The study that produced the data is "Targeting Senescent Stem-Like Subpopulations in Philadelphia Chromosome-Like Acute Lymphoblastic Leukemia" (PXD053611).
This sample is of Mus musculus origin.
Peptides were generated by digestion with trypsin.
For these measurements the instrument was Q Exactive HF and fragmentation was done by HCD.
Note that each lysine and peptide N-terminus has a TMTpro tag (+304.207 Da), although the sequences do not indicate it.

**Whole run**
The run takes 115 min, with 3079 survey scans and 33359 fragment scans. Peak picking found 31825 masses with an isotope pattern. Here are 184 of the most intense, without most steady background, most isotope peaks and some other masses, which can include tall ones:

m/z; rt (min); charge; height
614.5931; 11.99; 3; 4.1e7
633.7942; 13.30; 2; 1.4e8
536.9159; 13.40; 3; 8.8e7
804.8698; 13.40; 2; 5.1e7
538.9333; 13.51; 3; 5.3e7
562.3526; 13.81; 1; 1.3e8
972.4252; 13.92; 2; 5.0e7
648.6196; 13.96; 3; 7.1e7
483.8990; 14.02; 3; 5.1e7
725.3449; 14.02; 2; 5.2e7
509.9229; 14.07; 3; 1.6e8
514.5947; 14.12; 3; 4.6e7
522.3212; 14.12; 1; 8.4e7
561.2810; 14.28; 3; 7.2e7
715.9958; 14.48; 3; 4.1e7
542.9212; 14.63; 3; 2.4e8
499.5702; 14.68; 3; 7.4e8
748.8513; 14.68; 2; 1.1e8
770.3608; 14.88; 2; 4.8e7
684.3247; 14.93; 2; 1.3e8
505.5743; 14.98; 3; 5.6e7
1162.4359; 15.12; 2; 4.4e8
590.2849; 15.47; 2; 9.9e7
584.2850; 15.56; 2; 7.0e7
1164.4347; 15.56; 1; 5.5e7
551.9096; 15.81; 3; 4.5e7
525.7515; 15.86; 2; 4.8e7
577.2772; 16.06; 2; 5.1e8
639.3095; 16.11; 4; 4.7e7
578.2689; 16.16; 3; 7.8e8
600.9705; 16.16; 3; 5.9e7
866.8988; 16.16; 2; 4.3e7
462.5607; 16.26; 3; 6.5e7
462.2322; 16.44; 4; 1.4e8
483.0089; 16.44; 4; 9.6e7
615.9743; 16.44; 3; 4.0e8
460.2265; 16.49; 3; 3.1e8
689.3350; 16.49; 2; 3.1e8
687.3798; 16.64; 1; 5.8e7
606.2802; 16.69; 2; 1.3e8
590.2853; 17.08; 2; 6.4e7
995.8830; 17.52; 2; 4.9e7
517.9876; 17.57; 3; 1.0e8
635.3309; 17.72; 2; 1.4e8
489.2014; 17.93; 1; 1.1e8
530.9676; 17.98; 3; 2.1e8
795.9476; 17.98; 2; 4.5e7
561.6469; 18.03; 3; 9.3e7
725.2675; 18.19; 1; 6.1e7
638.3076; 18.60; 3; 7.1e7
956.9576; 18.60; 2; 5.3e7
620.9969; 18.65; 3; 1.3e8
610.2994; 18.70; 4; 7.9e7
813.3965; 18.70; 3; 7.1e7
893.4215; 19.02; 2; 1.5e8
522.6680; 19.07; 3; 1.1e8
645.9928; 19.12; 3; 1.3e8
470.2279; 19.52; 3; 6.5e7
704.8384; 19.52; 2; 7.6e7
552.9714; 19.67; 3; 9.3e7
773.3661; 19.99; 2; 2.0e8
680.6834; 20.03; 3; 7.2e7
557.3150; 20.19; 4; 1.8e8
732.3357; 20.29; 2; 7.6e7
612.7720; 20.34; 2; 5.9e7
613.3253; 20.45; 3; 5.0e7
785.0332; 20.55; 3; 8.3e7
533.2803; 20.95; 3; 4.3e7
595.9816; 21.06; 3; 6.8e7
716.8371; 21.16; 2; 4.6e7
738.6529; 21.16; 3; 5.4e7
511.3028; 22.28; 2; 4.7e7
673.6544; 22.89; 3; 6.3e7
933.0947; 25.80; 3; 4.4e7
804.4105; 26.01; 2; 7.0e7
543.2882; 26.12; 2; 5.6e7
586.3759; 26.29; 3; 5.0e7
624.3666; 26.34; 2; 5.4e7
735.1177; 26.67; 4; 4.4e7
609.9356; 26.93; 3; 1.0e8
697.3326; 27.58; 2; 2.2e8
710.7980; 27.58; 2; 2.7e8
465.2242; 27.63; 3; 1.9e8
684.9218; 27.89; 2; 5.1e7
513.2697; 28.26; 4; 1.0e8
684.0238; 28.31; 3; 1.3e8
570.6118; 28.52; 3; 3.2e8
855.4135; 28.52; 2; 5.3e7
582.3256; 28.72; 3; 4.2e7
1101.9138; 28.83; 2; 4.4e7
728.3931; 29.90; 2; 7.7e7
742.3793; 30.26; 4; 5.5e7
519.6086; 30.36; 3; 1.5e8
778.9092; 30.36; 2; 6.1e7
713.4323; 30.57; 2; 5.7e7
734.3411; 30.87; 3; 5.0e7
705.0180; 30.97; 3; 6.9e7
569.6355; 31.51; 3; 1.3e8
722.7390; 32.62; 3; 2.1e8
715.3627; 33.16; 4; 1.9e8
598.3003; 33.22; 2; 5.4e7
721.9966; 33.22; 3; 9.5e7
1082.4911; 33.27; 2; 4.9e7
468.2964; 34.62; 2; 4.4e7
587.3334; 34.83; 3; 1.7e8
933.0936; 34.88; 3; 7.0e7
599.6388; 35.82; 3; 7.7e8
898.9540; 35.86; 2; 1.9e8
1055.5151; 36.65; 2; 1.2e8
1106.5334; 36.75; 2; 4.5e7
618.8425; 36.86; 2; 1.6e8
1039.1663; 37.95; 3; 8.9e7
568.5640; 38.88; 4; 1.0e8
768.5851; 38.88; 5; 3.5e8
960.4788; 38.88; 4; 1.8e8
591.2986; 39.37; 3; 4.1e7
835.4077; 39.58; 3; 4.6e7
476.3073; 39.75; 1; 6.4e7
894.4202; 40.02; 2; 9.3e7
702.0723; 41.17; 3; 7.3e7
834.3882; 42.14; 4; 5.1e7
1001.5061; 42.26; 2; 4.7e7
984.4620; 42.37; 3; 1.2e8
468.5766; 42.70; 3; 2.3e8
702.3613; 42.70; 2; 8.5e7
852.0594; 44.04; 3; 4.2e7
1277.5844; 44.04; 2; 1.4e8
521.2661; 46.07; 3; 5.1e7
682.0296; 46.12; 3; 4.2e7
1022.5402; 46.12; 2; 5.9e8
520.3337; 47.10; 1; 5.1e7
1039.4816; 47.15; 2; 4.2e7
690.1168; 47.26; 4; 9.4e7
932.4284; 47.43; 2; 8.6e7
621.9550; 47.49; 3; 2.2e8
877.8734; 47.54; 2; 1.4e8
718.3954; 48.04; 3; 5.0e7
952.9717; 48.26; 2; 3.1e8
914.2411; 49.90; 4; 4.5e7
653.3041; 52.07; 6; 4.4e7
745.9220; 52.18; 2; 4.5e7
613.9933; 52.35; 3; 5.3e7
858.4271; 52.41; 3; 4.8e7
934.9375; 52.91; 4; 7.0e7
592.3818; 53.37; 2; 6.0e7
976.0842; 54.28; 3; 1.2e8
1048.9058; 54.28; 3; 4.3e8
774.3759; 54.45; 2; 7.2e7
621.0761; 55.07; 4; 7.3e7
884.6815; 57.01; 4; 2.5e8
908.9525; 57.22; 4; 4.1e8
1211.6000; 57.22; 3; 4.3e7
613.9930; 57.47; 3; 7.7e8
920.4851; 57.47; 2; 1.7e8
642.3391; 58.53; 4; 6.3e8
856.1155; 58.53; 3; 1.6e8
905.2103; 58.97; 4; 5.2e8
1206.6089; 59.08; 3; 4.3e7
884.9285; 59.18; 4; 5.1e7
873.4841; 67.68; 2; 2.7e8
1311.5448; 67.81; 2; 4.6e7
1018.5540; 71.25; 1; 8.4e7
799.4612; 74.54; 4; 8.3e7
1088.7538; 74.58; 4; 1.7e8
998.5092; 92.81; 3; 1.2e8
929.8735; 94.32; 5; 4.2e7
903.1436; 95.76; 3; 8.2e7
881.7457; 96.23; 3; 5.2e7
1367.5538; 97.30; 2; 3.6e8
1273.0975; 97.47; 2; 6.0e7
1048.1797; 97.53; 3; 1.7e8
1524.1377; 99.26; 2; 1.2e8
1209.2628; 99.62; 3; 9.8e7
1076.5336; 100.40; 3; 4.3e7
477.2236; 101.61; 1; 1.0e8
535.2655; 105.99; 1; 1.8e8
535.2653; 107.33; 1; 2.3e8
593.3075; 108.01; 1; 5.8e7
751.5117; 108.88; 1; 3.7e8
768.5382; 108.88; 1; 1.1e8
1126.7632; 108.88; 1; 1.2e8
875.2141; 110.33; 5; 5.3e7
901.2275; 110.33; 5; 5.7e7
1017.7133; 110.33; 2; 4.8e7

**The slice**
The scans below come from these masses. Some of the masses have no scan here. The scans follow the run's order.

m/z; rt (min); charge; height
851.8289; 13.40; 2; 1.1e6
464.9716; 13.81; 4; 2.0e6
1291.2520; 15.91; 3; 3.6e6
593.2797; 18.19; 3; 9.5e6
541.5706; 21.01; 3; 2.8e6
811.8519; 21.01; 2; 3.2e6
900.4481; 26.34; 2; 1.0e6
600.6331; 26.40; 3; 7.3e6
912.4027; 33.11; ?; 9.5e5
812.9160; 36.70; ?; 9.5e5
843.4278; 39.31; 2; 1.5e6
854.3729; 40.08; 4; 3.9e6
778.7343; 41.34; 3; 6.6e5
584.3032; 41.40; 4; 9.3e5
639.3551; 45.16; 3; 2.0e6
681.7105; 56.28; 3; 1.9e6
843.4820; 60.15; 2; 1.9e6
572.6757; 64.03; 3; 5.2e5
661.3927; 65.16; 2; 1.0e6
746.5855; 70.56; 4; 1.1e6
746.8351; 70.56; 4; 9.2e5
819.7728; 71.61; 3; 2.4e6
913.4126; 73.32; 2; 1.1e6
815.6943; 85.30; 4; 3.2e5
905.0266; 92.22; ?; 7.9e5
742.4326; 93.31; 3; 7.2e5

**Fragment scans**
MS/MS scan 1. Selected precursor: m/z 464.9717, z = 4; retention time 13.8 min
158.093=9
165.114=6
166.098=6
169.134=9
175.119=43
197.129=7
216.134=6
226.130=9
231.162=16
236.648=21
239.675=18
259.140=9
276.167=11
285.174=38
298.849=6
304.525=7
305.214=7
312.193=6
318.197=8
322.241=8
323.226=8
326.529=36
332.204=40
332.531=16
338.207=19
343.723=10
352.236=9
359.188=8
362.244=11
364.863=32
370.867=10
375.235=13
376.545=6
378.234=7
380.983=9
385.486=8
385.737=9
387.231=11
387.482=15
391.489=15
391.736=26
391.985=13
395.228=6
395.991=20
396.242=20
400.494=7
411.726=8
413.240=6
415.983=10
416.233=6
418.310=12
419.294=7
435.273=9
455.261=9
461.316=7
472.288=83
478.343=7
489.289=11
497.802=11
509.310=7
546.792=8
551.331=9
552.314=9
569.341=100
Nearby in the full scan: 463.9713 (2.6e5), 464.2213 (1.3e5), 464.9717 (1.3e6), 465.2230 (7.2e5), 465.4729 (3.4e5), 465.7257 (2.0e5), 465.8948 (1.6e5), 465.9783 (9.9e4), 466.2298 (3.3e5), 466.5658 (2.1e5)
Peak annotations: none
Plausible peptides: no peptide assigned

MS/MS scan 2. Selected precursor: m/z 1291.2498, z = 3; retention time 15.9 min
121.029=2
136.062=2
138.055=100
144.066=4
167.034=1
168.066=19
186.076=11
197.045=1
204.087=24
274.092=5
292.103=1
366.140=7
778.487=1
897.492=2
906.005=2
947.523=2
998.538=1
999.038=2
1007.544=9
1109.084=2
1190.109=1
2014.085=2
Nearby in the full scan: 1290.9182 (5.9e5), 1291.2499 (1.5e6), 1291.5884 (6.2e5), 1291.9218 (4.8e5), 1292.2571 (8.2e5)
Peak annotations: none
Plausible peptides: unassigned

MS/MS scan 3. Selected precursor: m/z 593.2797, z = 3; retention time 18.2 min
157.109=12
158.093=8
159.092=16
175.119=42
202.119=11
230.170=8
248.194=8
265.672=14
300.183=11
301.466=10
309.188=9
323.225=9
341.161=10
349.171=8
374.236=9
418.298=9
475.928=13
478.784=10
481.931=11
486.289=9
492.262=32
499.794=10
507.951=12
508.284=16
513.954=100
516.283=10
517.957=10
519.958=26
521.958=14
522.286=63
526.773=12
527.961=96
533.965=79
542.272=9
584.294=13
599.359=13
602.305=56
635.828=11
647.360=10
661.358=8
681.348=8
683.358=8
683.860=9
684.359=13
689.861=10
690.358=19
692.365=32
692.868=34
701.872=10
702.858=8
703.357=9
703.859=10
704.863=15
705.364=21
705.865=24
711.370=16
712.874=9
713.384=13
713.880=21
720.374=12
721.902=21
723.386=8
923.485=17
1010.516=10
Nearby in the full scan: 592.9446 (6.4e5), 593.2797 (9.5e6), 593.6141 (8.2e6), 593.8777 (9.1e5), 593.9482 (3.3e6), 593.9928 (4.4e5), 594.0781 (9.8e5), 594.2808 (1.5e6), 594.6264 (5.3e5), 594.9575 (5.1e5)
Peak annotations: 175.119 is y1 +R | 602.305 is y5 | 492.262 is y8++ +PQR | 157.109 is y1-H2O | 158.093 is y1-NH3 | 584.294 is y5-H2O | 526.773 is y9-H3PO4++ | 265.672 is b2-H3PO4++ | 349.171 is b3-H3PO4++ | 159.092 is imm. W
Plausible peptides: {"S(+79.97)RS(+79.97)PQRPGWSR": "85%", "none of these": "15%"}

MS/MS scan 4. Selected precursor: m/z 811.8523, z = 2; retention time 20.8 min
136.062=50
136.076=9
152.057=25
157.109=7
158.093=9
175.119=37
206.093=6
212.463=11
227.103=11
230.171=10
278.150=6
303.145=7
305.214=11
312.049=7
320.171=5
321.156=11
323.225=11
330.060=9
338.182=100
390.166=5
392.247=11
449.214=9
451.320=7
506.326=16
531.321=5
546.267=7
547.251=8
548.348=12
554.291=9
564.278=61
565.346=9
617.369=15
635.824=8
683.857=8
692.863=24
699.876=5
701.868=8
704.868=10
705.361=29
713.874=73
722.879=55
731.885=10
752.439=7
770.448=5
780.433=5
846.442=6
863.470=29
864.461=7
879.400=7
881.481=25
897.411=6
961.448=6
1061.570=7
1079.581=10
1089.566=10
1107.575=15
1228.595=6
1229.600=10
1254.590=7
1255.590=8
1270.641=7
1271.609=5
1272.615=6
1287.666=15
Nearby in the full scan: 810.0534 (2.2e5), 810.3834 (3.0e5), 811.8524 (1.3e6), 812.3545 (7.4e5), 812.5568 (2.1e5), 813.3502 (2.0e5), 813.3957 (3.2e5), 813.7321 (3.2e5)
Peak annotations: 175.119 is y1 +R | 338.182 is y2 +Y | 564.278 is y4 +PE | 392.247 is b1 +S | 548.348 is b2 +R | 157.109 is y1-H2O | 158.093 is y1-NH3 | 320.171 is y2-H2O | 321.156 is y2-NH3 | 449.214 is y3-H2O | 546.267 is y4-H2O | 547.251 is y4-NH3 | 531.321 is b2-NH3 | 617.369 is b3-H3PO4 | 780.433 is b4-H3PO4 | 961.448 is b5-H3PO4 | 390.166 is PEY internal | 136.076 is imm. Y | 305.214 is cleaved tag
Plausible peptides: {"SRS(+79.97)YT(+79.97)PEYR": "90%", "SRSY(+79.97)T(+79.97)PEYR": "5%"}
Positional isomers that this scan does not fully resolve.

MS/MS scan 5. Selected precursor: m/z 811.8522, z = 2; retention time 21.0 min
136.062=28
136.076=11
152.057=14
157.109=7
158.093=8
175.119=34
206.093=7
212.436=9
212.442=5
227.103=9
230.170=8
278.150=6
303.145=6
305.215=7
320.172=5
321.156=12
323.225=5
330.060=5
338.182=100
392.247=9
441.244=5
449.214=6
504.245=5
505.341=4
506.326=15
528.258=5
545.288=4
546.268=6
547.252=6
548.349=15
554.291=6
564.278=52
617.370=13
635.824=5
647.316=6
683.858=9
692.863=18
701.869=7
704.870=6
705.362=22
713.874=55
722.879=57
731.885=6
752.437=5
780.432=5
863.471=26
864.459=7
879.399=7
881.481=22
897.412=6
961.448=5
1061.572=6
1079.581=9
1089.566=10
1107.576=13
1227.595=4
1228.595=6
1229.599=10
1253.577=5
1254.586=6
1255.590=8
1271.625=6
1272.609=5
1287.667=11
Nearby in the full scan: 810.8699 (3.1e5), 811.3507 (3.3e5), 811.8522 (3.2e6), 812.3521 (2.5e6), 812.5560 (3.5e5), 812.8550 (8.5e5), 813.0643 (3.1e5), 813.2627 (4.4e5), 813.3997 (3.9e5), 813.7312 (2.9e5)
Same precursor as scan 4 and at about the same time. Shared peaks include that scan's b1, b2, y1, y2 and y4.
Peak annotations: 175.119 is y1 +R | 338.182 is y2 +Y | 564.278 is y4 +PE | 392.247 is b1 +S | 548.349 is b2 +R | 157.109 is y1-H2O | 158.093 is y1-NH3 | 320.172 is y2-H2O | 321.156 is y2-NH3 | 449.214 is y3-H2O | 546.268 is y4-H2O | 547.252 is y4-NH3 | 647.316 is y5-H3PO4 | 617.370 is b3-H3PO4 | 780.432 is b4-H3PO4 | 961.448 is b5-H3PO4 | 136.076 is imm. Y | 305.215 is cleaved tag
Plausible peptides: {"SRS(+79.97)YT(+79.97)PEYR": "90%"}

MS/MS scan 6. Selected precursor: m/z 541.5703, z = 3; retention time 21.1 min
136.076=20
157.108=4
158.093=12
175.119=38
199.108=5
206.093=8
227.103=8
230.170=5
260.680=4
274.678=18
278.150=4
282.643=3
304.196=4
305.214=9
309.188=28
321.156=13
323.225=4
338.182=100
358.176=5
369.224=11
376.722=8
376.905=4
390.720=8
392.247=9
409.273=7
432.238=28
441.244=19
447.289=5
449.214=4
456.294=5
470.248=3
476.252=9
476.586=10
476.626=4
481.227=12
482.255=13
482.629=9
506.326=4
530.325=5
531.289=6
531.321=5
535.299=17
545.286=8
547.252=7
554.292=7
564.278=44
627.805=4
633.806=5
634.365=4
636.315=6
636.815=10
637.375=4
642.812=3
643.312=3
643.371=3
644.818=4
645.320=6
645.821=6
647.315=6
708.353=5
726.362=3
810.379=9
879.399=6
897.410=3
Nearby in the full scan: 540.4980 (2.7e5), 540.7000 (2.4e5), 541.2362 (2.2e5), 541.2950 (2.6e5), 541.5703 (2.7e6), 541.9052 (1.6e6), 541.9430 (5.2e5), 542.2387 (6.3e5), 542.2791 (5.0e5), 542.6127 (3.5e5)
Same neutral mass as scan 5, at another charge and at about the same time. Recurring here: that scan's b1, y1, y2 and y4.
Peak annotations: 175.119 is y1 +R | 338.182 is y2 +Y | 564.278 is y4 +PE | 282.643 is y4++ | 392.247 is b1 +S | 274.678 is b2++ +R | 358.176 is b3++ +S(+79.97) | 157.108 is y1-H2O | 158.093 is y1-NH3 | 321.156 is y2-NH3 | 449.214 is y3-H2O | 547.252 is y4-NH3 | 647.315 is y5-H3PO4 | 810.379 is y6-H3PO4 | 531.321 is b2-NH3 | 309.188 is b3-H3PO4++ | 390.720 is b4-H3PO4++ | 481.227 is b5-H3PO4++ | 199.108 is PE-CO internal | 227.103 is PE internal | 136.076 is imm. Y | 305.214 is cleaved tag
Plausible peptides: {"SRS(+79.97)YT(+79.97)PEYR": "99%"}

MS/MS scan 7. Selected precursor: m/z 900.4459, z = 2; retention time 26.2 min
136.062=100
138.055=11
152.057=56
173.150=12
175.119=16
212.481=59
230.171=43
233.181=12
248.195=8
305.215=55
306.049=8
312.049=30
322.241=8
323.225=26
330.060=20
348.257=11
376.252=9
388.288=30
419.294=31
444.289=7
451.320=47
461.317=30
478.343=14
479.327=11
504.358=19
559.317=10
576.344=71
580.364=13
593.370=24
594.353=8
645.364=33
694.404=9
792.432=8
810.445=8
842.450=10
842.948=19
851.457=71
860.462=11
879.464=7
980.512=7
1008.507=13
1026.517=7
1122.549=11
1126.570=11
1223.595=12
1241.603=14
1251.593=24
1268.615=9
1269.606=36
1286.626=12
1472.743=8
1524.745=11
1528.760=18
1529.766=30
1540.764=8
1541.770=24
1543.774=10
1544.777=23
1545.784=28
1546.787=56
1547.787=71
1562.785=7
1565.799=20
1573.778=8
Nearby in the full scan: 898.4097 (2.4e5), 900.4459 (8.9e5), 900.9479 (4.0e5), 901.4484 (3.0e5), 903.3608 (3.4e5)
Peak annotations: 451.320 is y1 +K | 580.364 is y2 +E | 694.404 is y3 +N | 461.317 is b1 +R | 576.344 is b2 +D | 810.445 is b4 +SF | 1126.570 is y7-H3PO4 | 1241.603 is y8-H3PO4 | 559.317 is b2-NH3 | 645.364 is b3-H2O | 792.432 is b4-H2O | 879.464 is b5-H3PO4 | 1008.507 is b6-H3PO4 | 1122.549 is b7-H3PO4 | 1251.593 is b8-H3PO4 | 851.457 is prec-H3PO4++ | 305.215 is cleaved tag
Plausible peptides: {"RDSFS(+79.97)ENEK": "95%"}

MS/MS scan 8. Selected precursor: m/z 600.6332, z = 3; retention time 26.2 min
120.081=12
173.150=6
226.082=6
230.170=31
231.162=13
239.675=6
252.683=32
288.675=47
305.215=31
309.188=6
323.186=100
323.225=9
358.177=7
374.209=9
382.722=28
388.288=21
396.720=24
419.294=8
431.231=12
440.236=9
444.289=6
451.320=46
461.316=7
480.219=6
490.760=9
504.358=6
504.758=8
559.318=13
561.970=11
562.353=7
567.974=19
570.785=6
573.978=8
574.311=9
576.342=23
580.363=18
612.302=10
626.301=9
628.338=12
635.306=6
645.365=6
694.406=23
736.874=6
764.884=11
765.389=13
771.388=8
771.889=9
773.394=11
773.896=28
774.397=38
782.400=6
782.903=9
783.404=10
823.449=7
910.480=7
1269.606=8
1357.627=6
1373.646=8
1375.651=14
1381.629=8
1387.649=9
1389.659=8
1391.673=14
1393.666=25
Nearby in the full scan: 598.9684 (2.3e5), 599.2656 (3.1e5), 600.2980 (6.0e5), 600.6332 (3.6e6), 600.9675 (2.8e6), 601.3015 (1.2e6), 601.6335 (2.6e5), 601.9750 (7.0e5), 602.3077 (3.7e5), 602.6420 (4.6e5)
The same neutral mass as scan 7, at another charge and at about the same time. A modification may sit on another residue here, which would move the fragments between the two sites. The peaks in common include scan 7's b1, b2, y1, y2 and y3.
Peak annotations: 451.320 is y1 +K | 580.363 is y2 +E | 694.406 is y3 +N | 823.449 is y4 +E | 910.480 is y5 +S | 461.316 is b1 +R | 231.162 is b1++ | 576.342 is b2 +D | 288.675 is b2++ | 562.353 is y2-H2O | 559.318 is b2-NH3 | 645.365 is b3-H3PO4 | 323.186 is b3-H3PO4++ | 396.720 is b4-H3PO4++ | 440.236 is b5-H3PO4++ | 480.219 is b5-H2O++ | 504.758 is b6-H3PO4++ | 626.301 is b8-H3PO4++ | 567.974 is prec-H3PO4+++ | 120.081 is imm. F | 305.215 is cleaved tag
Plausible peptides: {"RDS(+79.97)FSENEK": "99%"}

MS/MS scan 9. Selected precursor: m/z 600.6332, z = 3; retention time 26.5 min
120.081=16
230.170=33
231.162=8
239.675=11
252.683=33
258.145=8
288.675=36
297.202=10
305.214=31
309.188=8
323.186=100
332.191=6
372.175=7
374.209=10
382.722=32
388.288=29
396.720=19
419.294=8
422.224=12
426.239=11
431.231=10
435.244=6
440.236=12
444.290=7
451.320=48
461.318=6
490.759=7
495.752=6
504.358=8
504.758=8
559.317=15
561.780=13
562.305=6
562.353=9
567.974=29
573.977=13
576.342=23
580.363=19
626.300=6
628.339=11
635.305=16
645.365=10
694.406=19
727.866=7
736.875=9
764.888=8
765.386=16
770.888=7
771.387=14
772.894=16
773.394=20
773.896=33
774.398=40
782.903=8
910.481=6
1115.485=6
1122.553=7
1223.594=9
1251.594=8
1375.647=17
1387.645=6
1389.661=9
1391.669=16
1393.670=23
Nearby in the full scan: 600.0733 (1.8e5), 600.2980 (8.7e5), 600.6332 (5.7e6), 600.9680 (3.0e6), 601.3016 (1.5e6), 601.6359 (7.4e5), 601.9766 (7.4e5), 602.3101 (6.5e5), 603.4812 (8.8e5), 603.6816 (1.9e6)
Same precursor as scan 8 and at about the same time. The peaks in common include scan 8's b1, b1++, b2, b2++, y1, y2, y3 and y5.
Peak annotations: 451.320 is y1 +K | 580.363 is y2 +E | 694.406 is y3 +N | 910.481 is y5 +SE | 461.318 is b1 +R | 231.162 is b1++ | 576.342 is b2 +D | 288.675 is b2++ | 372.175 is b3++ +S(+79.97) | 562.353 is y2-H2O | 559.317 is b2-NH3 | 645.365 is b3-H3PO4 | 323.186 is b3-H3PO4++ | 396.720 is b4-H3PO4++ | 440.236 is b5-H3PO4++ | 504.758 is b6-H3PO4++ | 1122.553 is b7-H3PO4 | 561.780 is b7-H3PO4++ | 1251.594 is b8-H3PO4 | 626.300 is b8-H3PO4++ | 567.974 is prec-H3PO4+++ | 120.081 is imm. F | 305.214 is cleaved tag
Plausible peptides: {"RDS(+79.97)FSENEK": "99%"}

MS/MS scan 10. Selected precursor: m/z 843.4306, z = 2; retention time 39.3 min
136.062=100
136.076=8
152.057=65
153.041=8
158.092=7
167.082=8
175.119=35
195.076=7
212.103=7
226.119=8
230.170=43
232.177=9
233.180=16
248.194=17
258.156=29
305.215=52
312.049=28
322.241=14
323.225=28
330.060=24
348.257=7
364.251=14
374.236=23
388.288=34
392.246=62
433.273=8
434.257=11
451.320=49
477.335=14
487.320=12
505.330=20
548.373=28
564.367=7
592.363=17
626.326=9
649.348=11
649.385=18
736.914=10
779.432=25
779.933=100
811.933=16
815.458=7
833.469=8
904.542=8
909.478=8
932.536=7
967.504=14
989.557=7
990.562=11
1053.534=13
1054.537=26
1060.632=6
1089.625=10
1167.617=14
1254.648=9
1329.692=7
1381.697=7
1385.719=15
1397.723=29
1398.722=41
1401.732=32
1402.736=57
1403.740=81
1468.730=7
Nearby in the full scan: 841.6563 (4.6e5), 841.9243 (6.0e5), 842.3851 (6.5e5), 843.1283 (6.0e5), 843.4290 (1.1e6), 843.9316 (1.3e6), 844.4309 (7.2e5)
Peak annotations: 175.119 is y1 +R | 392.246 is b1 +S | 505.330 is b2 +I | 592.363 is b3 +S | 649.385 is b4 +G | 833.469 is b6 +PS | 932.536 is b7 +V | 989.557 is b8 +G | 158.092 is y1-NH3 | 258.156 is y2-CH4SO | 487.320 is b2-H2O | 815.458 is b6-H2O | 364.251 is a1 | 477.335 is a2 | 564.367 is a3 | 904.542 is a7 | 305.215 is cleaved tag
Plausible peptides: {"SISGPSVGVM(+15.99)EM(+15.99)R": "99%"}

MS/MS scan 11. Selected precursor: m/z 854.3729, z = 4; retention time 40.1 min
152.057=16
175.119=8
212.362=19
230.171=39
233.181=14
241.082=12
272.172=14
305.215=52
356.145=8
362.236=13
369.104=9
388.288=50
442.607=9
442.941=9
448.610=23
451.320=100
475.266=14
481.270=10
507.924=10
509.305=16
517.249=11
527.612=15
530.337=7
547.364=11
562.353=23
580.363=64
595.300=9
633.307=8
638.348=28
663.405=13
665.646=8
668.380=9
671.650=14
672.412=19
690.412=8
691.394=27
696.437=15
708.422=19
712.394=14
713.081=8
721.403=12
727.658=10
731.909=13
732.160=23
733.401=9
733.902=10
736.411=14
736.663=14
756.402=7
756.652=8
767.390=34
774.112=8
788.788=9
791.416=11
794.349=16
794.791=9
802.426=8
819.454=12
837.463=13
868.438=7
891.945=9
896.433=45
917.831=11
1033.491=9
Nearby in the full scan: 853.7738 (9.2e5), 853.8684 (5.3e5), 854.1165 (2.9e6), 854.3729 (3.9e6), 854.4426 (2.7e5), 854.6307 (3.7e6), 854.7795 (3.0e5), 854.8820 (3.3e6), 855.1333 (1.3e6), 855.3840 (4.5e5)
Peak annotations: 451.320 is y1 +K | 580.363 is y2 +E | 708.422 is y3 +Q | 837.463 is y4 +E | 362.236 is b1 +G | 509.305 is b2 +F | 638.348 is b3 +E | 767.390 is b4 +E | 896.433 is b5 +E | 1033.491 is b6 +H | 517.249 is b6++ | 733.401 is b7++ +K | 527.612 is b8+++ +D | 891.945 is b10++ +SD | 633.307 is b11+++ +D | 671.650 is b12+++ +D | 562.353 is y2-H2O | 690.412 is y3-H2O | 691.394 is y3-NH3 | 819.454 is y4-H2O | 868.438 is a5 | 305.215 is cleaved tag | 733.902 is b7++ isotope
Plausible peptides: {"GFEEEHKDSDDDS(+79.97)S(+79.97)DDEQEK isolated at M+1": "75%", "GFEEEHKDS(+79.97)DDDS(+79.97)SDDEQEK isolated at M+1": "10%", "GFEEEHKDS(+79.97)DDDSS(+79.97)DDEQEK isolated at M+1": "5%"}
Positional isomers that this scan does not fully resolve.

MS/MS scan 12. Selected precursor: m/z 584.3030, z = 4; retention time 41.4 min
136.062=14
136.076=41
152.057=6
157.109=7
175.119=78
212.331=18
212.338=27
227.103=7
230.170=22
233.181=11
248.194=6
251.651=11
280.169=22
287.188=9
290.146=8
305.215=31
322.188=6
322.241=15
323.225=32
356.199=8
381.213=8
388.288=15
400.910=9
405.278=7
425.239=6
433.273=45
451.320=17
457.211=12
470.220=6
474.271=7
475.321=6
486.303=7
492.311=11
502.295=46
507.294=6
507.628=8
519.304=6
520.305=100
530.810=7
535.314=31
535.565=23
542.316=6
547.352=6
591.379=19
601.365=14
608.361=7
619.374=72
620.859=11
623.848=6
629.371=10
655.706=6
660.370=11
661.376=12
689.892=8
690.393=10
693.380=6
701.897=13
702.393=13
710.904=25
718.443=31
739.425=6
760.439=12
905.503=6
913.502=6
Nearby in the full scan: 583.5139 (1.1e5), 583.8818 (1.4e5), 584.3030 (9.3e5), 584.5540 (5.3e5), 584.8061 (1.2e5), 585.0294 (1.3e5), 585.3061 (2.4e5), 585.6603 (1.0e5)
Peak annotations: 175.119 is y1 +R | 290.146 is y2 +D | 280.169 is y4++ +IR | 433.273 is b1 +Q | 520.305 is b2 +S | 619.374 is b3 +V | 718.443 is b4 +V | 157.109 is y1-H2O | 502.295 is b2-H2O | 601.365 is b3-H2O | 405.278 is a1 | 492.311 is a2 | 591.379 is a3 | 547.352 is GGK internal | 136.076 is imm. Y | 305.215 is cleaved tag
Plausible peptides: {"QSVVY(+79.97)GGKS(+79.97)TIRDR": "55%", "QSVVY(+79.97)GGKST(+79.97)IRDR": "25%", "QSVVYGGKS(+79.97)T(+79.97)IRDR": "20%"}
Positional isomers that this scan does not fully resolve.

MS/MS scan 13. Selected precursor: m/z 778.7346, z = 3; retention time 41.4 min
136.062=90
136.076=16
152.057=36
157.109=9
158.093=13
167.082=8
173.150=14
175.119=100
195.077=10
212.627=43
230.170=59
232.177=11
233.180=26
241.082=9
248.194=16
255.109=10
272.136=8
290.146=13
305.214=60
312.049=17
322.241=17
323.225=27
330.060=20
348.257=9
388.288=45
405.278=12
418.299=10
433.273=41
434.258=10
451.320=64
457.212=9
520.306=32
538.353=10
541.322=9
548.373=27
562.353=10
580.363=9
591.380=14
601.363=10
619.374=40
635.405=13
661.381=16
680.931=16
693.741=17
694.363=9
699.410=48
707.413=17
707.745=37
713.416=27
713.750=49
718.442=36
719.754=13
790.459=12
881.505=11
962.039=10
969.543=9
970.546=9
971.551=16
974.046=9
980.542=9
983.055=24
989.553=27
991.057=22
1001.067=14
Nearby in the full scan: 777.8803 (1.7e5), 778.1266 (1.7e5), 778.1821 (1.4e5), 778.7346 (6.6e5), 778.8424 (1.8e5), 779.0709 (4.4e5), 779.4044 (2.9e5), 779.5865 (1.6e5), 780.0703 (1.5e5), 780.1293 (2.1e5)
Peak annotations: 175.119 is y1 +R | 290.146 is y2 +D | 433.273 is b1 +Q | 520.306 is b2 +S | 619.374 is b3 +V | 718.442 is b4 +V | 881.505 is b5 +Y | 157.109 is y1-H2O | 158.093 is y1-NH3 | 272.136 is y2-H2O | 541.322 is y4-H2O | 601.363 is b3-H2O | 974.046 is b12-H3PO4++ | 405.278 is a1 | 591.380 is a3 | 136.076 is imm. Y | 305.214 is cleaved tag
Plausible peptides: {"QSVVYGGKS(+79.97)T(+79.97)IRDR": "75%", "QSVVY(+79.97)GGKS(+79.97)TIRDR": "15%", "QSVVY(+79.97)GGKST(+79.97)IRDR": "10%"}
Positional isomers that this scan does not fully resolve.

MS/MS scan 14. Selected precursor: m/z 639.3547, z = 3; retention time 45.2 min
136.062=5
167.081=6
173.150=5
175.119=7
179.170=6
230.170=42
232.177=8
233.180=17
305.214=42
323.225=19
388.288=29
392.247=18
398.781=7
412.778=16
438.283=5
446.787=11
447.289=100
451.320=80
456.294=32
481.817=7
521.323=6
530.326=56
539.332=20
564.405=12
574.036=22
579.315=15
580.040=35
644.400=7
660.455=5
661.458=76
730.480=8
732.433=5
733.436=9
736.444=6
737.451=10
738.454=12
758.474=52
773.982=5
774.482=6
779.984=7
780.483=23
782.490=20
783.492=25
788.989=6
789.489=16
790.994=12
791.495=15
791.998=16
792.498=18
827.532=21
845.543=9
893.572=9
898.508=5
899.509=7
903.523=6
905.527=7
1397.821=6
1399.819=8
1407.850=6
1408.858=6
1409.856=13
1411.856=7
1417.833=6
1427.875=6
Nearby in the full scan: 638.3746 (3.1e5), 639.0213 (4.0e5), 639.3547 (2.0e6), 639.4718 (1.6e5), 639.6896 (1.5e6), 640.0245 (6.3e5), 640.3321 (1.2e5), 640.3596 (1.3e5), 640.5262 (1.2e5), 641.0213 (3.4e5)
Peak annotations: 451.320 is y1 +K | 564.405 is y2 +L | 661.458 is y3 +P | 392.247 is b1 +S | 412.778 is b2++ +K | 730.480 is y4-H3PO4 | 827.532 is y5-H3PO4 | 893.572 is b3-H3PO4 | 447.289 is b3-H3PO4++ | 579.315 is b5-H3PO4++ | 305.214 is cleaved tag
Plausible peptides: {"SKS(+79.97)PS(+79.97)PLK": "98%"}

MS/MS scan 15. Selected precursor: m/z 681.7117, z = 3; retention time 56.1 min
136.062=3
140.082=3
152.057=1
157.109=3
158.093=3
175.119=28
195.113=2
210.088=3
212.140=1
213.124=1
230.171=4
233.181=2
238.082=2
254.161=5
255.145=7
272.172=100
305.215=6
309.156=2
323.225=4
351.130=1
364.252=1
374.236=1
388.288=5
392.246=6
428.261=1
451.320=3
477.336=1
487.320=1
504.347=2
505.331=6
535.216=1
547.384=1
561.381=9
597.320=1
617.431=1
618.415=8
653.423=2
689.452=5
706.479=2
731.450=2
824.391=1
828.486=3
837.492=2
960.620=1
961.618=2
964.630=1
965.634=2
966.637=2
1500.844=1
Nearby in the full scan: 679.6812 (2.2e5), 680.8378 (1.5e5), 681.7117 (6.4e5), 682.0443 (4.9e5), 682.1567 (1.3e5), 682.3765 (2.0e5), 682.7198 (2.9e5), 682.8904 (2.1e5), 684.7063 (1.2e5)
Peak annotations: 175.119 is y1 +R | 272.172 is y2 +P | 392.246 is b1 +S | 505.331 is b2 +I | 618.415 is b3 +L | 689.452 is b4 +A | 561.381 is b5++ +K | 653.423 is b7++ +PS | 157.109 is y1-H2O | 158.093 is y1-NH3 | 254.161 is y2-H2O | 255.145 is y2-NH3 | 824.391 is y8-H3PO4 | 487.320 is b2-H2O | 731.450 is b9-H3PO4++ | 837.492 is b11-H3PO4++ | 364.252 is a1 | 477.336 is a2 | 504.347 is AK internal | 617.431 is LAK internal | 305.215 is cleaved tag
Plausible peptides: {"SILAKPSSS(+79.97)PDPR": "75%", "SILAKPSS(+79.97)SPDPR": "20%"}
Positional isomers that this scan does not fully resolve.

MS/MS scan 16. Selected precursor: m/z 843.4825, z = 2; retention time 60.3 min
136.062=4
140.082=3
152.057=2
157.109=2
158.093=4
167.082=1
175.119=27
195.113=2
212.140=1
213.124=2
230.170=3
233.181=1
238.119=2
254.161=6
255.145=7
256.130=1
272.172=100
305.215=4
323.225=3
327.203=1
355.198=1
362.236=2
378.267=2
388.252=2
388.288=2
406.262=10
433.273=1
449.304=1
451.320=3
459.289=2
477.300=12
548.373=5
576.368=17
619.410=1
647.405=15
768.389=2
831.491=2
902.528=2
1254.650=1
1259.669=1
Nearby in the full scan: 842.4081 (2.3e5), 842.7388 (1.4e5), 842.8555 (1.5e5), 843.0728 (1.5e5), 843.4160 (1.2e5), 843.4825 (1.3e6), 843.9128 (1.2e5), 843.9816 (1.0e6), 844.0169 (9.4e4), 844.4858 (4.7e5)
Peak annotations: 175.119 is y1 +R | 272.172 is y2 +P | 406.262 is b1 +T | 477.300 is b2 +A | 576.368 is b3 +V | 647.405 is b4 +A | 831.491 is b6 +PS | 902.528 is b7 +A | 157.109 is y1-H2O | 158.093 is y1-NH3 | 254.161 is y2-H2O | 255.145 is y2-NH3 | 459.289 is b2-H2O | 378.267 is a1 | 449.304 is a2 | 548.373 is a3 | 619.410 is a4 | 238.119 is APS-H2O internal | 256.130 is APS internal | 327.203 is VNL internal | 355.198 is VAPS internal | 305.215 is cleaved tag
Plausible peptides: {"TAVAPSAVNLADPR": "99%"}

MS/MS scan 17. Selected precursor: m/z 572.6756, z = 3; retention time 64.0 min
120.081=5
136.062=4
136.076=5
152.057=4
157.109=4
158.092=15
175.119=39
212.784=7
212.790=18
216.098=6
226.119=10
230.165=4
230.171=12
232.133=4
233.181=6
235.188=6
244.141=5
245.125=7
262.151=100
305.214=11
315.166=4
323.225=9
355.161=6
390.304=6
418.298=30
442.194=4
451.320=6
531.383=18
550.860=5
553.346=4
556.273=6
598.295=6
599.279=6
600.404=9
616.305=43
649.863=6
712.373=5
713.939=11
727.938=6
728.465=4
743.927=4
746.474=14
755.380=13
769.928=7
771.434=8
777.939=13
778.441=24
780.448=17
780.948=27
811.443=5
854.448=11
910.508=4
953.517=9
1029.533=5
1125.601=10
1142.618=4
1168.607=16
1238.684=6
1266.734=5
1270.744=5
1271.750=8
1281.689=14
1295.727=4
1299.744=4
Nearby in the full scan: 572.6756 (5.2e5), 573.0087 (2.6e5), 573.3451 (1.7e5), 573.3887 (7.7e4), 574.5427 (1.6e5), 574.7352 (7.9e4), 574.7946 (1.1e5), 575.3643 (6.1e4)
Peak annotations: 175.119 is y1 +R | 262.151 is y2 +S | 616.305 is y5 +PQE | 649.863 is y11++ | 418.298 is b1 +L | 531.383 is b2 +L | 746.474 is b4 +SQ | 550.860 is b7++ +VVR | 727.938 is b10++ +PQE | 157.109 is y1-H2O | 158.092 is y1-NH3 | 244.141 is y2-H2O | 245.125 is y2-NH3 | 598.295 is y5-H2O | 599.279 is y5-NH3 | 755.380 is y6-NH3 | 854.448 is y7-NH3 | 953.517 is y8-NH3 | 1168.607 is y10-NH3 | 1281.689 is y11-NH3 | 600.404 is b3-H2O | 728.465 is b4-H2O | 390.304 is a1 | 216.098 is SQ internal | 226.119 is PQ internal | 315.166 is SQV internal | 355.161 is PQE internal | 442.194 is PQES internal | 305.214 is cleaved tag
Plausible peptides: {"LLSQVVRPQESR": "99%"}

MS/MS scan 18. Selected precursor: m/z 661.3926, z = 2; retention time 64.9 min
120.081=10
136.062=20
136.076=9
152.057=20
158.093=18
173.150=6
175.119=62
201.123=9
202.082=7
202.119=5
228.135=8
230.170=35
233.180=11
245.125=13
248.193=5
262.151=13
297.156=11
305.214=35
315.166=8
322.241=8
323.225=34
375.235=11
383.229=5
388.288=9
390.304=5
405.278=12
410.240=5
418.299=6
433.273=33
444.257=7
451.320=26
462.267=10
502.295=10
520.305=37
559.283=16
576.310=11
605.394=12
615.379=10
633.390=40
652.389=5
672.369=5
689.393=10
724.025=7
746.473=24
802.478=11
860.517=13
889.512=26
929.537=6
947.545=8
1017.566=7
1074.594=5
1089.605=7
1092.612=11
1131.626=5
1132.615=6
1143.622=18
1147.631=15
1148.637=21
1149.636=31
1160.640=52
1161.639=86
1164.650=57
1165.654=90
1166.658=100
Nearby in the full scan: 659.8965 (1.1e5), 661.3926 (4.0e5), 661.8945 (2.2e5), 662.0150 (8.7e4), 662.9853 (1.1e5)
Peak annotations: 175.119 is y1 +R | 262.151 is y2 +S | 375.235 is y3 +L | 462.267 is y4 +S | 576.310 is y5 +N | 689.393 is y6 +L | 802.478 is y7 +I | 889.512 is y8 +S | 433.273 is b1 +Q | 520.305 is b2 +S | 633.390 is b3 +I | 746.473 is b4 +L | 860.517 is b5 +N | 947.545 is b6 +S | 158.093 is y1-NH3 | 245.125 is y2-NH3 | 444.257 is y4-H2O | 559.283 is y5-NH3 | 672.369 is y6-NH3 | 502.295 is b2-H2O | 615.379 is b3-H2O | 929.537 is b6-H2O | 405.278 is a1 | 605.394 is a3 | 652.389 is prec-H2O++ | 297.156 is LNS-H2O internal | 315.166 is LNS internal | 305.214 is cleaved tag
Plausible peptides: {"QSILNSLSR": "99%"}

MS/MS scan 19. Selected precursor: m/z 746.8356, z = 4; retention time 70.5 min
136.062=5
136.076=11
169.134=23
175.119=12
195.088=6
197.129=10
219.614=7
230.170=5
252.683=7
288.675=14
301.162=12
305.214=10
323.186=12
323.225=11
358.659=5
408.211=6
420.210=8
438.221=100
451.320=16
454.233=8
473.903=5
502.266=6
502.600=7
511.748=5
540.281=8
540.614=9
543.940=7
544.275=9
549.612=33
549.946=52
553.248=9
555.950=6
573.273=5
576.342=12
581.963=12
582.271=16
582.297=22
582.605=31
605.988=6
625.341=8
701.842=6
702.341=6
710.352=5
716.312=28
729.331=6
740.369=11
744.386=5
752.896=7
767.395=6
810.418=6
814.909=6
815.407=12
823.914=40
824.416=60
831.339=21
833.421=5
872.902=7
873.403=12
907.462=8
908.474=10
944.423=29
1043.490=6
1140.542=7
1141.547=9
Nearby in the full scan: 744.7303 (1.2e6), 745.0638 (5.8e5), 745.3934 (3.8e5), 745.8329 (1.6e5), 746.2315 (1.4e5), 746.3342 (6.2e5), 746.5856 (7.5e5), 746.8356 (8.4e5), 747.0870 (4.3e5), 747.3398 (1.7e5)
Peak annotations: 175.119 is y1 +R | 576.342 is b2 +RD | 288.675 is b2++ | 872.902 is b12++ | 582.271 is b12+++ | 301.162 is y3-H3PO4 | 438.221 is y4-H3PO4 | 219.614 is y4-H3PO4++ | 553.248 is y5-H3PO4 | 716.312 is y6-H3PO4 | 358.659 is y6-H3PO4++ | 831.339 is y7-H3PO4 | 944.423 is y8-H3PO4 | 1043.490 is y9-H3PO4 | 1140.542 is y10-H3PO4 | 323.186 is b3-H3PO4++ | 907.462 is b5-H3PO4 | 454.233 is b5-H3PO4++ | 511.748 is b6-H3PO4++ | 710.352 is b10-H3PO4++ | 823.914 is b12-H3PO4++ | 169.134 is PV-CO internal | 195.088 is HG internal | 197.129 is PV internal | 136.076 is imm. Y | 305.214 is cleaved tag | 582.605 is b12+++ isotope | 824.416 is b12-H3PO4++ isotope | 873.403 is b12++ isotope | 1141.547 is y10-H3PO4 isotope
Plausible peptides: {"RDS(+79.97)FDDRGPSLNPVLDYDHGS(+79.97)R isolated at M+2": "75%", "none of these": "25%"}

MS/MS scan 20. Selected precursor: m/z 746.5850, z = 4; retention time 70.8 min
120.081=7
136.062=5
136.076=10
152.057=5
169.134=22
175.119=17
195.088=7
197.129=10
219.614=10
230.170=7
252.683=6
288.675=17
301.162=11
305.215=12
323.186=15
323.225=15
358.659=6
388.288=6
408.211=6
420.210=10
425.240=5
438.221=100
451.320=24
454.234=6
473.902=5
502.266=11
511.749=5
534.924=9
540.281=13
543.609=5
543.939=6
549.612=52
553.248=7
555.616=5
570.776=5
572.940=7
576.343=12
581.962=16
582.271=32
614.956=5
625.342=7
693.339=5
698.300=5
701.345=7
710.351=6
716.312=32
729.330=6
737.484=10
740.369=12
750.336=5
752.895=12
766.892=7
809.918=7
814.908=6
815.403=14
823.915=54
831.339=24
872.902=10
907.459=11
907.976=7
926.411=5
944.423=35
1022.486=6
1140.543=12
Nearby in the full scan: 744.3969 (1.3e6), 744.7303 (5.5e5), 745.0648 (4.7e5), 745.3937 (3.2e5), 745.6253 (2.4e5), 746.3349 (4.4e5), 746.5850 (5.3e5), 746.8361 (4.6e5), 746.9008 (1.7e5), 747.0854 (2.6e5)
Peak annotations: 175.119 is y1 +R | 576.343 is b2 +RD | 288.675 is b2++ | 872.902 is b12++ | 582.271 is b12+++ | 301.162 is y3-H3PO4 | 438.221 is y4-H3PO4 | 219.614 is y4-H3PO4++ | 553.248 is y5-H3PO4 | 716.312 is y6-H3PO4 | 358.659 is y6-H3PO4++ | 831.339 is y7-H3PO4 | 944.423 is y8-H3PO4 | 1140.543 is y10-H3PO4 | 570.776 is y10-H3PO4++ | 323.186 is b3-H3PO4++ | 907.459 is b5-H3PO4 | 454.234 is b5-H3PO4++ | 1022.486 is b6-H3PO4 | 511.749 is b6-H3PO4++ | 710.351 is b10-H3PO4++ | 750.336 is b10-H2O++ | 766.892 is b11-H3PO4++ | 823.915 is b12-H3PO4++ | 169.134 is PV-CO internal | 195.088 is HG internal | 197.129 is PV internal | 425.240 is PVLD internal | 120.081 is imm. F | 136.076 is imm. Y | 305.215 is cleaved tag
Plausible peptides: {"RDS(+79.97)FDDRGPSLNPVLDYDHGS(+79.97)R isolated at M+1": "80%", "none of these": "20%"}

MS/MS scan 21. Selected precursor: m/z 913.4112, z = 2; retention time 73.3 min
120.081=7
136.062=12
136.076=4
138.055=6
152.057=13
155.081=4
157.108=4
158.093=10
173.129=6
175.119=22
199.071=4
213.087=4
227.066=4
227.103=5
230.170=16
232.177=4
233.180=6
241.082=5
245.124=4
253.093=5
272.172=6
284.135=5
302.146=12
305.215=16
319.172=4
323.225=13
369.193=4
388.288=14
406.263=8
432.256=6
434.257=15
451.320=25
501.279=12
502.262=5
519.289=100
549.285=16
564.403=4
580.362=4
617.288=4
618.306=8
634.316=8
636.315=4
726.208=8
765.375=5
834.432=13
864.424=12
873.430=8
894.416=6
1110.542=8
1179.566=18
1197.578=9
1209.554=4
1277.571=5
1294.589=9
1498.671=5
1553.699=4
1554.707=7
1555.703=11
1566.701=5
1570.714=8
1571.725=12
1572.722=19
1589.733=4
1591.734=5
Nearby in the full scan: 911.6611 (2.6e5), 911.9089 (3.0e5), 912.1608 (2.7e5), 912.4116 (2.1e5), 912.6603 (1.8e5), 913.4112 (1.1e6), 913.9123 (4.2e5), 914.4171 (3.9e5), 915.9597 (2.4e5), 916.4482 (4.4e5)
Peak annotations: 175.119 is y1 +R | 319.172 is y3 +GS | 432.256 is y4 +L | 519.289 is y5 +S | 634.316 is y6 +D | 834.432 is y8 +SL | 1110.542 is y10 +FE | 434.257 is b1 +E | 549.285 is b2 +D | 157.108 is y1-H2O | 158.093 is y1-NH3 | 245.124 is y2-NH3 | 302.146 is y3-NH3 | 501.279 is y5-H2O | 502.262 is y5-NH3 | 617.288 is y6-NH3 | 1179.566 is y11-H3PO4 | 1294.589 is y12-H3PO4 | 618.306 is b3-H3PO4 | 765.375 is b4-H3PO4 | 894.416 is b5-H3PO4 | 1209.554 is b8-H3PO4 | 406.263 is a1 | 864.424 is prec-H3PO4++ | 120.081 is imm. F | 305.215 is cleaved tag
Plausible peptides: {"EDS(+79.97)FESLDSLGSR": "99%"}

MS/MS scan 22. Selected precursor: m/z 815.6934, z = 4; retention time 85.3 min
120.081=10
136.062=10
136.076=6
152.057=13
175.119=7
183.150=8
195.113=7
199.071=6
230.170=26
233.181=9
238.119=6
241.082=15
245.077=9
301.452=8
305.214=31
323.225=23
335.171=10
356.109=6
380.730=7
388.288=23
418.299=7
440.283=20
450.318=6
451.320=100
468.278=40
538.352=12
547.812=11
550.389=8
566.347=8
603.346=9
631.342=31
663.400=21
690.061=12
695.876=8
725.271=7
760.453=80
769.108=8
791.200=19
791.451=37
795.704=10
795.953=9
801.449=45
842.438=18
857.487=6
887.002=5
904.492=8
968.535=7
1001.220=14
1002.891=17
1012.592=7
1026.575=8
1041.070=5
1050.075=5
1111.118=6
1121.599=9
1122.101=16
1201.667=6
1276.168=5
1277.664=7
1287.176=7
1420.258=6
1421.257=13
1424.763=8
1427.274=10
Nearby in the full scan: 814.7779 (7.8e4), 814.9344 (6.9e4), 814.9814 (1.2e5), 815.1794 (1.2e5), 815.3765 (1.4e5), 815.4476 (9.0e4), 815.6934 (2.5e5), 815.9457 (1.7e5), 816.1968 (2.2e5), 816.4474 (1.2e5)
Peak annotations: 451.320 is y1 +K | 566.347 is y2 +D | 663.400 is y3 +P | 760.453 is y4 +P | 380.730 is y4++ | 468.278 is b1 +Y | 631.342 is b2 +Y | 842.438 is b5 +PGG | 695.876 is b10++ | 857.487 is b13++ +PLL | 690.061 is b16+++ +PTR | 547.812 is y8-H3PO4++ | 1201.667 is b20-H3PO4++ | 440.283 is a1 | 603.346 is a2 | 791.200 is prec-H3PO4++++ | 195.113 is PP internal | 136.076 is imm. Y | 305.214 is cleaved tag | 791.451 is prec-H3PO4++++ isotope
Plausible peptides: {"YYPGGPPTPRPLLPTRPPAS(+79.97)PPDK": "80%", "YYPGGPPTPRPLLPT(+79.97)RPPASPPDK": "5%"}
Positional isomers that this scan does not fully resolve.

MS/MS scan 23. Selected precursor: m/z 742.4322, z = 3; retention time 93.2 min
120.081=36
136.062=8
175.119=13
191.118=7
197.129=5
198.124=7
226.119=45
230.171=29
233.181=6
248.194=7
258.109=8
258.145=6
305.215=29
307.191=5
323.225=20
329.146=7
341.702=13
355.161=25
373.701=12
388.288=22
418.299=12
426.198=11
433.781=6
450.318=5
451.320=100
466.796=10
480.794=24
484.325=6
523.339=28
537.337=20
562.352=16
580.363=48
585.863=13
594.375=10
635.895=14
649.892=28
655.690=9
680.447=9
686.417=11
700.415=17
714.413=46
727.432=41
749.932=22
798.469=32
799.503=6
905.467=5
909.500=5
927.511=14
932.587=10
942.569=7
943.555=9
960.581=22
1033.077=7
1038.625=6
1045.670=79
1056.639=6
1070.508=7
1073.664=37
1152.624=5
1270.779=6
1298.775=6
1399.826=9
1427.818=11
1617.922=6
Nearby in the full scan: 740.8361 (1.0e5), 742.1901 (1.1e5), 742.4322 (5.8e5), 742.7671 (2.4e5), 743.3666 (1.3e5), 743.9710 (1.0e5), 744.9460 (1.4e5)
Peak annotations: 451.320 is y1 +K | 580.363 is y2 +E | 727.432 is y3 +F | 798.469 is y4 +A | 927.511 is y5 +E | 1152.624 is y7 +PQ | 418.299 is b1 +I | 960.581 is b6 | 480.794 is b6++ | 1073.664 is b7 +L | 537.337 is b7++ | 585.863 is b8++ +P | 1298.775 is b9 +Q | 649.892 is b9++ | 1427.818 is b10 +E | 714.413 is b10++ | 749.932 is b11++ +A | 562.352 is y2-H2O | 909.500 is y5-H2O | 686.417 is b3-NH3 | 799.503 is b4-NH3 | 942.569 is b6-H2O | 943.555 is b6-NH3 | 1056.639 is b7-NH3 | 932.587 is a6 | 1045.670 is a7 | 1270.779 is a9 | 1399.826 is a10 | 198.124 is PQ-CO internal | 226.119 is PQ internal | 258.109 is QE internal | 258.145 is LGS internal | 329.146 is QEA internal | 355.161 is PQE internal | 426.198 is PQEA internal | 120.081 is imm. F | 305.215 is cleaved tag
Plausible peptides: {"IRELGSLPQEAFEK": "99%"}

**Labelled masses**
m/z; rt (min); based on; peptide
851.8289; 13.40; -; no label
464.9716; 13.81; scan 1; no label
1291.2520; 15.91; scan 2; no label
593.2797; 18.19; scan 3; S(+79.97)RS(+79.97)PQRPGWSR
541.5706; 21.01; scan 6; SRS(+79.97)YT(+79.97)PEYR
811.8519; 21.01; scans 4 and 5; SRS(+79.97)YT(+79.97)PEYR (site uncertain)
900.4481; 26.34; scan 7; RDSFS(+79.97)ENEK
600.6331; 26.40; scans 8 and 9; RDS(+79.97)FSENEK
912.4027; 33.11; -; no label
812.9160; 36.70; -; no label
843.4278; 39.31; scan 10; SISGPSVGVM(+15.99)EM(+15.99)R
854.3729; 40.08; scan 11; GFEEEHKDSDDDS(+79.97)S(+79.97)DDEQEK isolated at M+1 (site uncertain)
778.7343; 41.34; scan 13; QSVVYGGKS(+79.97)T(+79.97)IRDR (site uncertain)
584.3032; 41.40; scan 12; QSVVY(+79.97)GGKS(+79.97)TIRDR (site uncertain)
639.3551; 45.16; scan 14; SKS(+79.97)PS(+79.97)PLK
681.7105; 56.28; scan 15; SILAKPSSS(+79.97)PDPR (site uncertain)
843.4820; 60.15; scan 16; TAVAPSAVNLADPR
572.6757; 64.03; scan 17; LLSQVVRPQESR
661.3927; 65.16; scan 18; QSILNSLSR
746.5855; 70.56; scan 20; RDS(+79.97)FDDRGPSLNPVLDYDHGS(+79.97)R isolated at M+1 (uncertain)
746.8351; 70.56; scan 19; RDS(+79.97)FDDRGPSLNPVLDYDHGS(+79.97)R isolated at M+2 (uncertain)
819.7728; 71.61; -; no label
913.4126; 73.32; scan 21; EDS(+79.97)FESLDSLGSR
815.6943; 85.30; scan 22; YYPGGPPTPRPLLPTRPPAS(+79.97)PPDK (site uncertain)
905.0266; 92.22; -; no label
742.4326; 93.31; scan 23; IRELGSLPQEAFEK